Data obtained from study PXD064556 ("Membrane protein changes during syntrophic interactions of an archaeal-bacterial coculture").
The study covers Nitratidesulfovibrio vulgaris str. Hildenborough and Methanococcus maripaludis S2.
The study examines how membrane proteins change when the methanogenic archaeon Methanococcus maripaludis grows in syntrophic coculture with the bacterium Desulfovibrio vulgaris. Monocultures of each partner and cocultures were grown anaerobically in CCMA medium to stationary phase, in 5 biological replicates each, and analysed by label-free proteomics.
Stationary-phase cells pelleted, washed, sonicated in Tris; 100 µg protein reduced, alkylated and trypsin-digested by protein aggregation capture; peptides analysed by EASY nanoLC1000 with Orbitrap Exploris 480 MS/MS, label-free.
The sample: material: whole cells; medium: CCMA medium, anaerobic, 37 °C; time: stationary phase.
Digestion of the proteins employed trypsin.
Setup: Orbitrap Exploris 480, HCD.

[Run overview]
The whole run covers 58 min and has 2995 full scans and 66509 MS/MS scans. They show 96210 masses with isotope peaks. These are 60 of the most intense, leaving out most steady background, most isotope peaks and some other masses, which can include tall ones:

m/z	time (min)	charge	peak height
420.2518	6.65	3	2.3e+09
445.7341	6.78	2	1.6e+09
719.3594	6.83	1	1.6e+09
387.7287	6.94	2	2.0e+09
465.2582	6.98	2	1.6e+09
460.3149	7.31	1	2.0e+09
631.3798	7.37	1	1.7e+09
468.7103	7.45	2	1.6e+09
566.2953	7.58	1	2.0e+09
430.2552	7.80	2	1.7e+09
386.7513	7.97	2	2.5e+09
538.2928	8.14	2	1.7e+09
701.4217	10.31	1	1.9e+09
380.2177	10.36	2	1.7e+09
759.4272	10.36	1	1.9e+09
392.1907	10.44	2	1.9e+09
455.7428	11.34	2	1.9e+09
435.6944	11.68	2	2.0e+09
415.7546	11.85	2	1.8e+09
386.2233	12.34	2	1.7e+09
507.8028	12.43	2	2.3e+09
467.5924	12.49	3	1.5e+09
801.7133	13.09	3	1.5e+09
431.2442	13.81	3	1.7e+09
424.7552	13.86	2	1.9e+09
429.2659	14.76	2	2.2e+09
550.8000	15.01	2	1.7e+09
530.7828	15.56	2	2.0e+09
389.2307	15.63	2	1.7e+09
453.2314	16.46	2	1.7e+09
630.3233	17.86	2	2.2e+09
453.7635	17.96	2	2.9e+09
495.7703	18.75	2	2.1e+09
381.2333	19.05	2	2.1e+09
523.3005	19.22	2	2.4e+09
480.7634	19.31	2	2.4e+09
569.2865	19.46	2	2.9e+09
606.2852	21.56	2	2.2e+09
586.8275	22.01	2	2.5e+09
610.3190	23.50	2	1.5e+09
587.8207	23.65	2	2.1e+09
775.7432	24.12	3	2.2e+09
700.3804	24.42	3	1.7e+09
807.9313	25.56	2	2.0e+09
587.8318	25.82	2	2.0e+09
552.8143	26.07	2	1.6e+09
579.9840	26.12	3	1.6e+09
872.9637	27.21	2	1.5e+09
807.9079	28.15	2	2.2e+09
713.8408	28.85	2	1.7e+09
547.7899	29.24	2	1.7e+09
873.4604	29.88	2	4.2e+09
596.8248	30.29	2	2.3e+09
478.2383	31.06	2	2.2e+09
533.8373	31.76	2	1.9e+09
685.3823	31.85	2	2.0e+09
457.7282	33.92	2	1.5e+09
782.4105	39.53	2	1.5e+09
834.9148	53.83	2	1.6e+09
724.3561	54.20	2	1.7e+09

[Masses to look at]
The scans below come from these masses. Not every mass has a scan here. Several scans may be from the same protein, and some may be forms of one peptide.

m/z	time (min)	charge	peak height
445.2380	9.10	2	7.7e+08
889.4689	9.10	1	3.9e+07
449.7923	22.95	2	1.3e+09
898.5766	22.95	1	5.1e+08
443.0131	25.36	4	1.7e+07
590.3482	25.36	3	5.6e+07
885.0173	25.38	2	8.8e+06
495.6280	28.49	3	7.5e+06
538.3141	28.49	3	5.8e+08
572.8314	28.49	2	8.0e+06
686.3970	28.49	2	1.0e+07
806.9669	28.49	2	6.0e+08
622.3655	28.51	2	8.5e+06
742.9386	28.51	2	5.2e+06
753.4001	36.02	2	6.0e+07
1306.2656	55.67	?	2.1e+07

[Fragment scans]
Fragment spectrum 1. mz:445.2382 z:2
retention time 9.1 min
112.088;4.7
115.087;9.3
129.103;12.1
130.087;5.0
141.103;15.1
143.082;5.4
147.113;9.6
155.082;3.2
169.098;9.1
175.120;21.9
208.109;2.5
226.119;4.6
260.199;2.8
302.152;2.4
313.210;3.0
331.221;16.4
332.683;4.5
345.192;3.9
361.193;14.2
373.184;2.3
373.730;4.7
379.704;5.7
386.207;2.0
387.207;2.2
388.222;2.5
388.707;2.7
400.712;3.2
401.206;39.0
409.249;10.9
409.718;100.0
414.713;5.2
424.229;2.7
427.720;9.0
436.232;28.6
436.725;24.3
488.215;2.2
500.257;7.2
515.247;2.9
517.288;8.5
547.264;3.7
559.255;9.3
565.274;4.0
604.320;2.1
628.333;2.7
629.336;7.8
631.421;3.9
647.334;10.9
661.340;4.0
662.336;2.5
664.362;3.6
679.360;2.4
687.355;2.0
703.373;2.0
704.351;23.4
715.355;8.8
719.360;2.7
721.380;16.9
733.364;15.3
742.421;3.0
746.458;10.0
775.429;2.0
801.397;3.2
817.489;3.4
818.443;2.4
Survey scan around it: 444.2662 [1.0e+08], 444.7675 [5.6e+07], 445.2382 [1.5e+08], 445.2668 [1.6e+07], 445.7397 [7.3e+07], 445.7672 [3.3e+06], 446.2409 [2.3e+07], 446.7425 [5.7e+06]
Possible peptides: {"APGFGERR": "99%"}
Assignments: 112.088 -> imm(R-NH3), 141.103 -> a2, 155.082 -> internal-PG, 169.098 -> b2, 175.120 -> y1, 208.109 -> b3-H2O, 226.119 -> b3, 302.152 -> internal-PGF, 313.210 -> y2-H2O, 331.221 -> y2, 332.683 -> y5(2+), 345.192 -> a4, 361.193 -> y6(2+), 373.184 -> b4, 400.712 -> y7-H2O(2+), 401.206 -> y7-NH3(2+), 409.718 -> y7(2+), 436.232 -> precursor-H2O(2+), 436.725 -> precursor-NH3(2+), 488.215 -> internal-PGFGE, 500.257 -> y4-NH3, 517.288 -> y4, 559.255 -> b6, 647.334 -> y5-NH3, 664.362 -> y5, 703.373 -> y6-H2O, 704.351 -> y6-NH3, 715.355 -> b7, 721.380 -> y6, 801.397 -> y7-NH3, 818.443 -> y7

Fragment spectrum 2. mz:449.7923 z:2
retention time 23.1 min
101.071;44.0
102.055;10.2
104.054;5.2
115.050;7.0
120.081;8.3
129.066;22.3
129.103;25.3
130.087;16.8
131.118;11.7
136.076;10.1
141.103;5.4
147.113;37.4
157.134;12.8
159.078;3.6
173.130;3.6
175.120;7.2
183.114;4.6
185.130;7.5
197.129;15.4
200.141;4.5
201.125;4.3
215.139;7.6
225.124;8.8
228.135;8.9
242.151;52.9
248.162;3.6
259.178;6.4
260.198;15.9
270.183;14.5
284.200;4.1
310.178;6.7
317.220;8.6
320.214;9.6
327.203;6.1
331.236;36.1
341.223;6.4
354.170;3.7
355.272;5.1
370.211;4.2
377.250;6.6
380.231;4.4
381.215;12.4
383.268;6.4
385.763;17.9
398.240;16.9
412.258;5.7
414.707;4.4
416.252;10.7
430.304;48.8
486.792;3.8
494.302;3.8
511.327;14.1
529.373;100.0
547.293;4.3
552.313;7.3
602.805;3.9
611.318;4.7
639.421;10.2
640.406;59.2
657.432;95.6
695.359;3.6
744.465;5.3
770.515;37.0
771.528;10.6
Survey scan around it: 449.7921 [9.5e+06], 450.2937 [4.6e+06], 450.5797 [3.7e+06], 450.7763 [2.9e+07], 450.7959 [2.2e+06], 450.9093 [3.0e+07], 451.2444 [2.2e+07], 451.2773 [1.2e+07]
Possible peptides: {"GALQVVAIK": "99%"}
Assignments: 101.071 -> a2, 129.066 -> b2, 129.103 -> y1-H2O, 130.087 -> y1-NH3, 147.113 -> y1, 157.134 -> internal-AL-CO, 185.130 -> internal-AL, 200.141 -> internal-QV-CO, 228.135 -> internal-QV, 242.151 -> b3, 260.198 -> y2, 270.183 -> internal-VVA, 284.200 -> internal-VAI, 327.203 -> internal-QVV, 331.236 -> y3, 370.211 -> b4, 377.250 -> y7-NH3(2+), 383.268 -> internal-VVAI, 385.763 -> y7(2+), 398.240 -> internal-QVVA, 412.258 -> internal-ALQV, 430.304 -> y4, 529.373 -> y5, 640.406 -> y6-NH3, 657.432 -> y6, 770.515 -> y7

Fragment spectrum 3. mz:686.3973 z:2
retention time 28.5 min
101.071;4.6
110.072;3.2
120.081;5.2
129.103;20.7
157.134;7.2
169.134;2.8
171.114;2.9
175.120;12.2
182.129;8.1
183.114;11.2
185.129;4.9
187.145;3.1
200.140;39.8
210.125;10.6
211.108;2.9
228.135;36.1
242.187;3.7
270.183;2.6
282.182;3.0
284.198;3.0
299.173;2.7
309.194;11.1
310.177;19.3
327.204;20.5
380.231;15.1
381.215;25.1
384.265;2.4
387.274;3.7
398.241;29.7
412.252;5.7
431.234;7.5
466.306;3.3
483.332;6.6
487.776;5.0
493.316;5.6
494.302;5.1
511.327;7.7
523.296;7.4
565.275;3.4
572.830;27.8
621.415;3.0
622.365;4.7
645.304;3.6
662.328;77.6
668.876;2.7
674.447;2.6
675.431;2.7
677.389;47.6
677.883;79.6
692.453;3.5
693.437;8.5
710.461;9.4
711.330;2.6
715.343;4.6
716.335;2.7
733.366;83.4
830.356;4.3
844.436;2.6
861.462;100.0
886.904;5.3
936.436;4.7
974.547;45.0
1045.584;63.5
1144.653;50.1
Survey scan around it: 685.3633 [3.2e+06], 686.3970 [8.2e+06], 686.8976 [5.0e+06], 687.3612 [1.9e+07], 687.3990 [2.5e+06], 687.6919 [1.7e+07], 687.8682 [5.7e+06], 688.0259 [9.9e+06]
Possible peptides: {"QVVAIKAPGFGER": "99%"}
Assignments: 101.071 -> a1, 120.081 -> imm(F), 157.134 -> internal-AI-CO, 171.114 -> internal-VA, 175.120 -> y1, 185.129 -> internal-AI, 200.140 -> a2, 210.125 -> b2-H2O, 211.108 -> b2-NH3, 228.135 -> b2, 242.187 -> internal-IK, 270.183 -> internal-VVA, 284.198 -> internal-VAI, 309.194 -> b3-H2O, 310.177 -> b3-NH3, 327.204 -> b3, 380.231 -> b4-H2O, 381.215 -> b4-NH3, 384.265 -> internal-AIKA, 398.241 -> b4, 431.234 -> y8(2+), 483.332 -> a5, 487.776 -> y9(2+), 493.316 -> b5-H2O, 494.302 -> b5-NH3, 511.327 -> b5, 523.296 -> y10(2+), 565.275 -> y5, 572.830 -> y11(2+), 621.415 -> b6-H2O, 622.365 -> y12(2+), 645.304 -> y6-NH3, 662.328 -> y6, 677.389 -> precursor-H2O(2+), 677.883 -> precursor-NH3(2+), 692.453 -> b7-H2O, 693.437 -> b7-NH3, 710.461 -> b7, 716.335 -> y7-NH3, 733.366 -> y7, 844.436 -> y8-NH3, 861.462 -> y8, 974.547 -> y9, 1045.584 -> y10, 1144.653 -> y11

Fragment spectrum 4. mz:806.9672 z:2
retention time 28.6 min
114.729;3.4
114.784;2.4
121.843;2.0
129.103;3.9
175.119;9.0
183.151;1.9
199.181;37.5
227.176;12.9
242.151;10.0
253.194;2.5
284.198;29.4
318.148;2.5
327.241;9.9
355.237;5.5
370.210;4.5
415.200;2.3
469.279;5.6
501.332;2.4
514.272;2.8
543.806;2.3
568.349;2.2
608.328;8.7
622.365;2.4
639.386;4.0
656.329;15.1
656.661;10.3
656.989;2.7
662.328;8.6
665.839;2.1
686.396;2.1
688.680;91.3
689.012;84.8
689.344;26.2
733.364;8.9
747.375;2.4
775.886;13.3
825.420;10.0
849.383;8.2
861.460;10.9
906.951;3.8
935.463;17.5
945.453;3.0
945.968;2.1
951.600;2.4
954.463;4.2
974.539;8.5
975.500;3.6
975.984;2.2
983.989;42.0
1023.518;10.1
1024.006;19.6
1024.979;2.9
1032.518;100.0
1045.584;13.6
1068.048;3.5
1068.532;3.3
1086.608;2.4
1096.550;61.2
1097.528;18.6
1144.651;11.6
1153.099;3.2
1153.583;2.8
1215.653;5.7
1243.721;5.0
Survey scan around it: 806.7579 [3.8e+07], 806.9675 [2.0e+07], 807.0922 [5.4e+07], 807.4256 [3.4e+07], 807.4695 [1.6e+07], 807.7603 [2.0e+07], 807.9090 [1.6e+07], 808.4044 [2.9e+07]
Against scan 3, the neutral mass is about 241.14 Da heavier. The two peak together, so the shorter may have broken off the longer in the ion source. Shared peaks include scan 3's y1, y6, y7, y8, y9, y10, y11 and y12(2+). Shifted by that mass: that scan's b2 to 469.279 (b5 here), b3 to 568.349 (b6 here), b4 to 639.386 (b7 here), b7 to 951.600 (b10 here).
Possible peptides: {"GALQVVAIKAPGFGER": "90%"}
Assignments: 175.119 -> y1, 242.151 -> b3, 370.210 -> b4, 469.279 -> b5, 568.349 -> b6, 622.365 -> y12(2+), 639.386 -> b7, 662.328 -> y6, 686.396 -> y13(2+), 733.364 -> y7, 861.460 -> y8, 951.600 -> b10, 974.539 -> y9, 1045.584 -> y10, 1144.651 -> y11, 1243.721 -> y12
Likely also present: LIGAPPGYVGYDEGGQLTEAVRR, charge 3, m/z 806.76; its peaks: 227.176 -> b2, 284.198 -> b3, 355.237 -> b4, 1086.608 -> y10, 1215.653 -> y11

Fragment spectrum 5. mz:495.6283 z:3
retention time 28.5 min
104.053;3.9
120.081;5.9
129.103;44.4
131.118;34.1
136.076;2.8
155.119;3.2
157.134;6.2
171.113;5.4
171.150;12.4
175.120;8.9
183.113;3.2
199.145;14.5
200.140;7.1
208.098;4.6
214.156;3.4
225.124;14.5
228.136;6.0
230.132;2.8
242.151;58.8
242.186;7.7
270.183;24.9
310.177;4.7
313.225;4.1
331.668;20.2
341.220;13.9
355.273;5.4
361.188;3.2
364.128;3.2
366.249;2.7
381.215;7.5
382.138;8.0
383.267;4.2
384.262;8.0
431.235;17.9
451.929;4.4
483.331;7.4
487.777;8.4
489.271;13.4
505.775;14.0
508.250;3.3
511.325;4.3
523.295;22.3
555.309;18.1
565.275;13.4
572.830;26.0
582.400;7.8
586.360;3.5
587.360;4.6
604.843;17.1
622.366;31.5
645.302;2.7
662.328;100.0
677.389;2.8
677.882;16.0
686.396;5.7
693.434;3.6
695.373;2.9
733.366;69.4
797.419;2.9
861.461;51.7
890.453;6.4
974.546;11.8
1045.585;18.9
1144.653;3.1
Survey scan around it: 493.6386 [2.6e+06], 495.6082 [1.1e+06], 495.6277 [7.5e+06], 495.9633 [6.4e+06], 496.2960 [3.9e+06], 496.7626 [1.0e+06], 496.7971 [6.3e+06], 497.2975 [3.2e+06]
Against scan 3, this peptide measures about 113.08 Da heavier. The two peak together, so the shorter may have broken off the longer in the ion source. The peaks in common include that scan's y8(2+), y9, y9(2+), y10, y10(2+), y11, y11(2+) and y12(2+). Shifted by that mass: that scan's b2 to 341.220 (b3 here), b4 to 511.325 (b5 here).
Possible peptides: {"LQVVAIKAPGFGER": "99%"}
Assignments: 120.081 -> imm(F), 171.113 -> internal-VA, 171.150 -> internal-VV-CO, 175.120 -> y1, 199.145 -> internal-VV, 200.140 -> internal-KA, 214.156 -> a2, 225.124 -> b2-NH3, 228.136 -> internal-QV, 242.151 -> b2, 242.186 -> internal-IK, 270.183 -> internal-VVA, 313.225 -> a3, 331.668 -> y6(2+), 341.220 -> b3, 361.188 -> y3, 383.267 -> internal-VVAI, 384.262 -> internal-AIKA, 431.235 -> y8(2+), 483.331 -> a5, 487.777 -> y9(2+), 508.250 -> y4, 511.325 -> b5, 523.295 -> y10(2+), 565.275 -> y5, 572.830 -> y11(2+), 622.366 -> y12(2+), 645.302 -> y6-NH3, 662.328 -> y6, 677.389 -> y13-H2O(2+), 677.882 -> y13-NH3(2+), 686.396 -> y13(2+), 733.366 -> y7, 861.461 -> y8, 974.546 -> y9, 1045.585 -> y10, 1144.653 -> y11

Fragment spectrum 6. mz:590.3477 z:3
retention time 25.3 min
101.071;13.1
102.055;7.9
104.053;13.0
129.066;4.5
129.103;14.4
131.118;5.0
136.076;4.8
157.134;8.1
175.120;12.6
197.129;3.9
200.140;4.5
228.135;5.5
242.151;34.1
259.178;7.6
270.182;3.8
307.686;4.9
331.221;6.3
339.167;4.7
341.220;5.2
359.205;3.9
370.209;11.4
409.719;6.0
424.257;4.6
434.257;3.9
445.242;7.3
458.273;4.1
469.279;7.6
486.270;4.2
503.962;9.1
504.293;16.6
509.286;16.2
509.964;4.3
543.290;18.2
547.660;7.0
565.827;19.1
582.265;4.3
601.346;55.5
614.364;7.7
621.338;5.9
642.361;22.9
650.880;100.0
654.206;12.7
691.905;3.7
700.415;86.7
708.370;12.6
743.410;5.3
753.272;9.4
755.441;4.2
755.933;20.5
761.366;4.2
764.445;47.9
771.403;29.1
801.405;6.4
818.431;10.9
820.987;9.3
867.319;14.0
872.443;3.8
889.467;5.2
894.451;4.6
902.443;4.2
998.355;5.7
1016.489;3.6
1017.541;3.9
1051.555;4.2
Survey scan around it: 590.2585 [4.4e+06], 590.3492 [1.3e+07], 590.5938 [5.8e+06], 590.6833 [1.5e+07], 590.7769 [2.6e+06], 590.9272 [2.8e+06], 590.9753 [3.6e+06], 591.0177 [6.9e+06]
Relative to scan 4, this peptide measures about 156.10 Da heavier. Recurring here: that scan's b3, b4, b5 and y1. Moved by the same mass, divided by the ion's charge: scan 4's y6 to 818.431 (y7 here), y7 to 889.467 (y8 here), y12(2+) to 700.415 (y13(2+) here), y13(2+) to 764.445 (y14(2+) here).
Possible peptides: {"GALQVVAIKAPGFGERR": "99%"}
Assignments: 101.071 -> a2, 102.055 -> imm(E), 129.066 -> b2, 175.120 -> y1, 200.140 -> internal-KA, 228.135 -> internal-QV, 242.151 -> b3, 270.182 -> internal-VVA, 331.221 -> y2, 341.220 -> internal-LQV, 370.209 -> b4, 409.719 -> y7(2+), 445.242 -> y8(2+), 469.279 -> b5, 509.286 -> y9(2+), 509.964 -> y14(3+), 547.660 -> y15(3+), 565.827 -> y10(2+), 601.346 -> y11(2+), 642.361 -> y12-NH3(2+), 650.880 -> y12(2+), 691.905 -> y13-NH3(2+), 700.415 -> y13(2+), 755.441 -> y14-H2O(2+), 755.933 -> y14-NH3(2+), 764.445 -> y14(2+), 801.405 -> y7-NH3, 818.431 -> y7, 820.987 -> y15(2+), 872.443 -> y8-NH3, 889.467 -> y8

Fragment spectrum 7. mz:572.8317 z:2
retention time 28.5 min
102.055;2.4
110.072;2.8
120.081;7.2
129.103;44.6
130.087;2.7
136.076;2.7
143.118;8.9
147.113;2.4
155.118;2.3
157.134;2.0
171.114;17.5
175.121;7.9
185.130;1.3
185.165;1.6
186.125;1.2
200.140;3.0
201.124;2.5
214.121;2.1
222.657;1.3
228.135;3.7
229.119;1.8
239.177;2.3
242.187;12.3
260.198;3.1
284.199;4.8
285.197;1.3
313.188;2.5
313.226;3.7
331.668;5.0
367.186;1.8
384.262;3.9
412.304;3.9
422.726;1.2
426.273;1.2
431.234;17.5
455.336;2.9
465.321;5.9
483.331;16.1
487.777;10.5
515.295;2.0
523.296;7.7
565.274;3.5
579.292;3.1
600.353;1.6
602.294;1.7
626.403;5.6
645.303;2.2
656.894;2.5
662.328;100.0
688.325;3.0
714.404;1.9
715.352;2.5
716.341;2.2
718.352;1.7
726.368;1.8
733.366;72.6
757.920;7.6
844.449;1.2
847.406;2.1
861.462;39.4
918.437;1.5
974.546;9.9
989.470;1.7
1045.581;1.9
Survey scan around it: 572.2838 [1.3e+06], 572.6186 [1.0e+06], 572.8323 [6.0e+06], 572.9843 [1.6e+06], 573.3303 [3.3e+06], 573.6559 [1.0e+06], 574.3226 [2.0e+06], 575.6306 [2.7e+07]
Against scan 3, this peptide measures about 227.13 Da lighter. The two peak together, so the shorter may have broken off the longer in the ion source. Recurring here: scan 3's y6, y7, y8, y8(2+), y9, y9(2+), y10 and y10(2+). Shifted by that mass: that scan's b4 to 171.114 (b2 here), b5 to 284.199 (b3 here), b7 to 483.331 (b5 here).
Possible peptides: {"VAIKAPGFGER": "99%"}
Assignments: 102.055 -> imm(E), 120.081 -> imm(F), 143.118 -> a2, 157.134 -> internal-AI-CO, 171.114 -> b2, 175.121 -> y1, 185.130 -> internal-AI, 200.140 -> internal-KA, 242.187 -> internal-IK, 284.199 -> b3, 313.226 -> internal-AIK, 331.668 -> y6(2+), 367.186 -> y7(2+), 384.262 -> internal-AIKA, 422.726 -> y8-NH3(2+), 431.234 -> y8(2+), 455.336 -> a5, 465.321 -> b5-H2O, 483.331 -> b5, 487.777 -> y9(2+), 523.296 -> y10(2+), 565.274 -> y5, 645.303 -> y6-NH3, 662.328 -> y6, 715.352 -> y7-H2O, 716.341 -> y7-NH3, 733.366 -> y7, 861.462 -> y8, 974.546 -> y9, 1045.581 -> y10

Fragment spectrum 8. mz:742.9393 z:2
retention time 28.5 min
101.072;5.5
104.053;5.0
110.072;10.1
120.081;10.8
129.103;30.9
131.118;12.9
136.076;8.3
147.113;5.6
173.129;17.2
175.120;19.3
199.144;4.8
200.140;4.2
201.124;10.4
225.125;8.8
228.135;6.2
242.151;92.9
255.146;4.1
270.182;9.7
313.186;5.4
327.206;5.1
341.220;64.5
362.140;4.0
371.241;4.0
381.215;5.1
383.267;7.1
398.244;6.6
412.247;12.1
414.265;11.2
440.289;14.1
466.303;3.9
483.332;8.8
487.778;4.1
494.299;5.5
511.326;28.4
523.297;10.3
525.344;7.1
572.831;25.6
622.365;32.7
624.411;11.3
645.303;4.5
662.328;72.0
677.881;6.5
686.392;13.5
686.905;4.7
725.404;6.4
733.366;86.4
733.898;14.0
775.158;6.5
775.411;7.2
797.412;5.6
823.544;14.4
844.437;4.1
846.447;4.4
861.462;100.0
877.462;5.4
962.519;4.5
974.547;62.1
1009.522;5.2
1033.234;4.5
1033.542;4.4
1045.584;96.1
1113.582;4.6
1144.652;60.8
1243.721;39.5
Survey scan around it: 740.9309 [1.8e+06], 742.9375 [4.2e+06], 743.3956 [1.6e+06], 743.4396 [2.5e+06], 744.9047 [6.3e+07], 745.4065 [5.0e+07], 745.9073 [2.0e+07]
Same neutral mass as scan 5, at another charge and at about the same time. Shared peaks include that scan's y9, y9(2+), y10, y10(2+), y11, y11(2+), y12(2+) and y13(2+).
Possible peptides: {"LQVVAIKAPGFGER": "99%"}
Assignments: 101.072 -> imm(Q), 120.081 -> imm(F), 175.120 -> y1, 199.144 -> internal-VV, 200.140 -> internal-KA, 225.125 -> b2-NH3, 228.135 -> internal-QV, 242.151 -> b2, 270.182 -> internal-VVA, 327.206 -> internal-QVV, 341.220 -> b3, 383.267 -> internal-VVAI, 398.244 -> internal-QVVA, 440.289 -> b4, 483.332 -> a5, 487.778 -> y9(2+), 494.299 -> b5-NH3, 511.326 -> b5, 523.297 -> y10(2+), 572.831 -> y11(2+), 622.365 -> y12(2+), 624.411 -> b6, 645.303 -> y6-NH3, 662.328 -> y6, 677.881 -> y13-NH3(2+), 686.392 -> y13(2+), 733.366 -> y7, 823.544 -> b8, 844.437 -> y8-NH3, 861.462 -> y8, 974.547 -> y9, 1045.584 -> y10, 1144.652 -> y11, 1243.721 -> y12

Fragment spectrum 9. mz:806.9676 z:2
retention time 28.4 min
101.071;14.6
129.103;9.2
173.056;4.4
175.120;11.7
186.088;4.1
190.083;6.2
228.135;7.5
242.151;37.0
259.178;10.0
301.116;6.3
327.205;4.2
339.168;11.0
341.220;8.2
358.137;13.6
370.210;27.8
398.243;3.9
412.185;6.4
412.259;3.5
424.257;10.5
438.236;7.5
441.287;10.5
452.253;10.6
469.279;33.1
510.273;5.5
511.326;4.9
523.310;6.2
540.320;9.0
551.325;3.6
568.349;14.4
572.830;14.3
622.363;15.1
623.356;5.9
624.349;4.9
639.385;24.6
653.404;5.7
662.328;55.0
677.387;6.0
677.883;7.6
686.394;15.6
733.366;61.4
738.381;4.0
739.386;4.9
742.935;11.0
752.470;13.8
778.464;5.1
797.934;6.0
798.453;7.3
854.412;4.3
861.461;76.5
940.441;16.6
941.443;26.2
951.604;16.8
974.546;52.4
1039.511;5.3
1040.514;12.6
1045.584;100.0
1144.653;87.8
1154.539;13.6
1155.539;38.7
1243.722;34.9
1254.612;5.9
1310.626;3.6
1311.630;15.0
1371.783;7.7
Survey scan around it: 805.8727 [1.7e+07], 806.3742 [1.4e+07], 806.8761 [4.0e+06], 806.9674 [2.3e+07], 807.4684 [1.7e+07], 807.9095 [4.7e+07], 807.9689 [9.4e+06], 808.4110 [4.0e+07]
The same precursor as scan 4 and at about the same time. Shared peaks include scan 4's y7, y8, y9, y10, y11, y12, y12(2+) and y13(2+).
Possible peptides: {"GALQVVAIKAPGFGER": "99%"}
Assignments: 101.071 -> a2, 175.120 -> y1, 228.135 -> internal-QV, 242.151 -> b3, 327.205 -> internal-QVV, 341.220 -> internal-LQV, 370.210 -> b4, 398.243 -> internal-QVVA, 412.259 -> internal-ALQV, 441.287 -> a5, 452.253 -> b5-NH3, 469.279 -> b5, 551.325 -> b6-NH3, 568.349 -> b6, 572.830 -> y11(2+), 622.363 -> y12(2+), 639.385 -> b7, 662.328 -> y6, 677.387 -> y13-H2O(2+), 677.883 -> y13-NH3(2+), 686.394 -> y13(2+), 733.366 -> y7, 742.935 -> y14(2+), 752.470 -> b8, 798.453 -> precursor-NH3(2+), 861.461 -> y8, 951.604 -> b10, 974.546 -> y9, 1045.584 -> y10, 1144.653 -> y11, 1243.722 -> y12, 1371.783 -> y13
Likely also present: DGQGVDVSDDISTFR, charge 2, m/z 805.87; its peaks: 173.056 -> b2, 301.116 -> b3, 358.137 -> b4, 510.273 -> y4, 623.356 -> y5, 738.381 -> y6, 940.441 -> y8, 1039.511 -> y9, 1154.539 -> y10, 1310.626 -> y12

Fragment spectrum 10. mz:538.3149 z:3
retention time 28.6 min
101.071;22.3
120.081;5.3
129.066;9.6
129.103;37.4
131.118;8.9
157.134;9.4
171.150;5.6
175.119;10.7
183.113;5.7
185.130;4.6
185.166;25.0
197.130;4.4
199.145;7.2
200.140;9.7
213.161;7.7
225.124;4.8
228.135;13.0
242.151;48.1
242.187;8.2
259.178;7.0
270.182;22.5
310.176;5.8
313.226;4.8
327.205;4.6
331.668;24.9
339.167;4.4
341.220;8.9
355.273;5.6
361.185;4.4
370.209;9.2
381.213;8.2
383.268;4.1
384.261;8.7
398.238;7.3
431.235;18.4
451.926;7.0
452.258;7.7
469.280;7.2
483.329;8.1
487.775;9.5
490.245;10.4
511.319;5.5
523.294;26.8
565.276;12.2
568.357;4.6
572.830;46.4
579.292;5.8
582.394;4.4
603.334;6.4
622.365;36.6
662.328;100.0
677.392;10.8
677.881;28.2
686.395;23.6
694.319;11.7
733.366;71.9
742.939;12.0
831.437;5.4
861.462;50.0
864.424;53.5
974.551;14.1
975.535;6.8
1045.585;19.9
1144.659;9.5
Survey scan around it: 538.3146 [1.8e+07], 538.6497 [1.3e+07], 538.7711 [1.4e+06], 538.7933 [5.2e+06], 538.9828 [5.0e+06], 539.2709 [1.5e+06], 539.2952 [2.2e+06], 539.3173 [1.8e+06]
Same neutral mass as scan 9, in a different charge state and at about the same time. The peaks in common include scan 9's y8, y9, y10, y11, y11(2+), y12(2+), y13(2+) and y14(2+).
Possible peptides: {"GALQVVAIKAPGFGER": "99%"}
Assignments: 101.071 -> a2, 120.081 -> imm(F), 129.066 -> b2, 157.134 -> internal-AL-CO, 171.150 -> internal-VV-CO, 175.119 -> y1, 185.130 -> internal-AL, 199.145 -> internal-VV, 200.140 -> internal-KA, 228.135 -> internal-QV, 242.151 -> b3, 242.187 -> internal-IK, 313.226 -> internal-AIK, 327.205 -> internal-QVV, 331.668 -> y6(2+), 341.220 -> internal-LQV, 361.185 -> y3, 370.209 -> b4, 384.261 -> internal-AIKA, 431.235 -> y8(2+), 469.280 -> b5, 487.775 -> y9(2+), 490.245 -> y4-H2O, 523.294 -> y10(2+), 565.276 -> y5, 572.830 -> y11(2+), 622.365 -> y12(2+), 662.328 -> y6, 677.392 -> y13-H2O(2+), 677.881 -> y13-NH3(2+), 686.395 -> y13(2+), 733.366 -> y7, 742.939 -> y14(2+), 861.462 -> y8, 974.551 -> y9, 1045.585 -> y10, 1144.659 -> y11
Likely also present: VIGIDFEGAR, charge 2, m/z 538.79; its peaks: 213.161 -> b2, 270.182 -> b3, 383.268 -> b4, 579.292 -> y5, 694.319 -> y6, 864.424 -> y8

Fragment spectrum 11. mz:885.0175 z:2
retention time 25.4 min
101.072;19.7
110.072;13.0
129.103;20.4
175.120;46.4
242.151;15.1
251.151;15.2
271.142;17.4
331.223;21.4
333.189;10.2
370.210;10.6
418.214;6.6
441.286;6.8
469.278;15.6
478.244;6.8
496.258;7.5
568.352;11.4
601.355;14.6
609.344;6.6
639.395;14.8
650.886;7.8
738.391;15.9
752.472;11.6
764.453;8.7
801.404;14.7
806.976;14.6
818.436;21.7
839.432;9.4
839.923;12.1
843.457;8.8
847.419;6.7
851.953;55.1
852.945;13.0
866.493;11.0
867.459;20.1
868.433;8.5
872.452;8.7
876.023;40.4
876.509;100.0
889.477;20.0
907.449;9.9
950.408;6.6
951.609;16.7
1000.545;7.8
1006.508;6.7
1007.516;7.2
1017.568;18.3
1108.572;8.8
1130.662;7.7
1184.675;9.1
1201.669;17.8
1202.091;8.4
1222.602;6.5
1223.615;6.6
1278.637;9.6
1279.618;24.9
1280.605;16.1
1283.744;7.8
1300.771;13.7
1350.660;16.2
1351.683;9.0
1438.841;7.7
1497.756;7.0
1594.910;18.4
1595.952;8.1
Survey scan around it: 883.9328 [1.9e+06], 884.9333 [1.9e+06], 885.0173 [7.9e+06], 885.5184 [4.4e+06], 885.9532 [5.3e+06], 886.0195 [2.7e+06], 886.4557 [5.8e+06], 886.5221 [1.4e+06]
Same neutral mass as scan 6, at another charge and at about the same time. Recurring here: that scan's b5, y1, y2, y7, y8, y11(2+), y12(2+) and y14(2+).
Possible peptides: {"GALQVVAIKAPGFGERR": "99%"}
Assignments: 101.072 -> a2, 175.120 -> y1, 242.151 -> b3, 331.223 -> y2, 370.210 -> b4, 441.286 -> a5, 469.278 -> b5, 568.352 -> b6, 601.355 -> y11(2+), 639.395 -> b7, 650.886 -> y12(2+), 752.472 -> b8, 764.453 -> y14(2+), 801.404 -> y7-NH3, 818.436 -> y7, 872.452 -> y8-NH3, 876.023 -> precursor-H2O(2+), 876.509 -> precursor-NH3(2+), 889.477 -> y8, 951.609 -> b10, 1000.545 -> y9-NH3, 1017.568 -> y9, 1130.662 -> y10, 1184.675 -> y11-NH3, 1201.669 -> y11, 1283.744 -> y12-NH3, 1300.771 -> y12, 1438.841 -> b15, 1594.910 -> b16
Likely also present: AAQFAGNTVDNMTIASR, charge 2, m/z 883.93; its peaks: 271.142 -> b3, 333.189 -> y3, 418.214 -> b4, 1006.508 -> y9

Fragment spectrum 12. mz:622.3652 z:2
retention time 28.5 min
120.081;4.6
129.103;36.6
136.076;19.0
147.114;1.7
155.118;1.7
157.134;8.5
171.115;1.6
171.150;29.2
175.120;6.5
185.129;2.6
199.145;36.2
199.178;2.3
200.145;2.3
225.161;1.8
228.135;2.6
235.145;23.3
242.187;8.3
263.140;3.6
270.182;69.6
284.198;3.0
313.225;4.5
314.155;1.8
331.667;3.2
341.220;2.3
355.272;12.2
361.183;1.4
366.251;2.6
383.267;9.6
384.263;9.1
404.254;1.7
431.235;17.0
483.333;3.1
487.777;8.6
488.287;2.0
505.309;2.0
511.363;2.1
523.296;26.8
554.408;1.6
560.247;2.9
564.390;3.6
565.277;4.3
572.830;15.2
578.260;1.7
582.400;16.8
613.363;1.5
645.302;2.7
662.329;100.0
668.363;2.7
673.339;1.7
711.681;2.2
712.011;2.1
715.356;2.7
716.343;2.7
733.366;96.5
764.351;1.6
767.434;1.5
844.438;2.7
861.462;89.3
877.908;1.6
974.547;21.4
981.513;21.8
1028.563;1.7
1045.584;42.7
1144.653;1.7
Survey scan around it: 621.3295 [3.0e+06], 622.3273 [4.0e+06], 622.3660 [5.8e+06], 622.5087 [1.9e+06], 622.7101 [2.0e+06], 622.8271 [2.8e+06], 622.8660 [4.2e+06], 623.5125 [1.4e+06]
Relative to scan 7, this peptide measures about 99.07 Da heavier. The two peak together, so the shorter may have broken off the longer in the ion source. Recurring here: scan 7's y6(2+), y7, y8, y8(2+), y9, y9(2+), y10 and y10(2+). Shifted by that mass: scan 7's b2 to 270.182 (b3 here), b3 to 383.267 (b4 here), b5 to 582.400 (b6 here).
Possible peptides: {"VVAIKAPGFGER": "99%"}
Assignments: 120.081 -> imm(F), 157.134 -> internal-AI-CO, 171.115 -> internal-VA, 171.150 -> a2, 175.120 -> y1, 185.129 -> internal-AI, 199.145 -> b2, 242.187 -> a3, 270.182 -> b3, 284.198 -> internal-VAI, 313.225 -> internal-AIK, 331.667 -> y6(2+), 355.272 -> a4, 361.183 -> y3, 383.267 -> b4, 384.263 -> internal-AIKA, 431.235 -> y8(2+), 487.777 -> y9(2+), 511.363 -> b5, 523.296 -> y10(2+), 554.408 -> a6, 564.390 -> b6-H2O, 565.277 -> y5, 572.830 -> y11(2+), 582.400 -> b6, 613.363 -> precursor-H2O(2+), 645.302 -> y6-NH3, 662.329 -> y6, 715.356 -> y7-H2O, 716.343 -> y7-NH3, 733.366 -> y7, 844.438 -> y8-NH3, 861.462 -> y8, 974.547 -> y9, 1028.563 -> y10-NH3, 1045.584 -> y10, 1144.653 -> y11

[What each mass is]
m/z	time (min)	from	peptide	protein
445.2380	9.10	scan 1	APGFGERR	groEL
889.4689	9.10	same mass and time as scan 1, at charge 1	APGFGERR	groEL
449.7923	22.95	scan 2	GALQVVAIK	groEL
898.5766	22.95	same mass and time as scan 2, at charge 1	GALQVVAIK	groEL
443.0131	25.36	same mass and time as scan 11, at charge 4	GALQVVAIKAPGFGERR	groEL
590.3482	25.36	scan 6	GALQVVAIKAPGFGERR	groEL
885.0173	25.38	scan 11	GALQVVAIKAPGFGERR	groEL
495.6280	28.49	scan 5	LQVVAIKAPGFGER	groEL
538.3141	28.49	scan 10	GALQVVAIKAPGFGER	groEL
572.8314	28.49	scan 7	VAIKAPGFGER	groEL
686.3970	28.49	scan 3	QVVAIKAPGFGER	groEL
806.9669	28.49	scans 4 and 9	GALQVVAIKAPGFGER	groEL
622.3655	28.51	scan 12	VVAIKAPGFGER	groEL
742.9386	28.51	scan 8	LQVVAIKAPGFGER	groEL
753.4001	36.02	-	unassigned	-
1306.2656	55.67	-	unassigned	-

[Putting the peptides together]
- Scans 1, 2, 3, 4, 5, 6, 7, 8, 9, 10, 11 and 12: 8 peptides of Chaperonin GroEL (groEL, Q72AL6, Nitratidesulfovibrio vulgaris). These scans cover residues 269-285 of its 547 residues.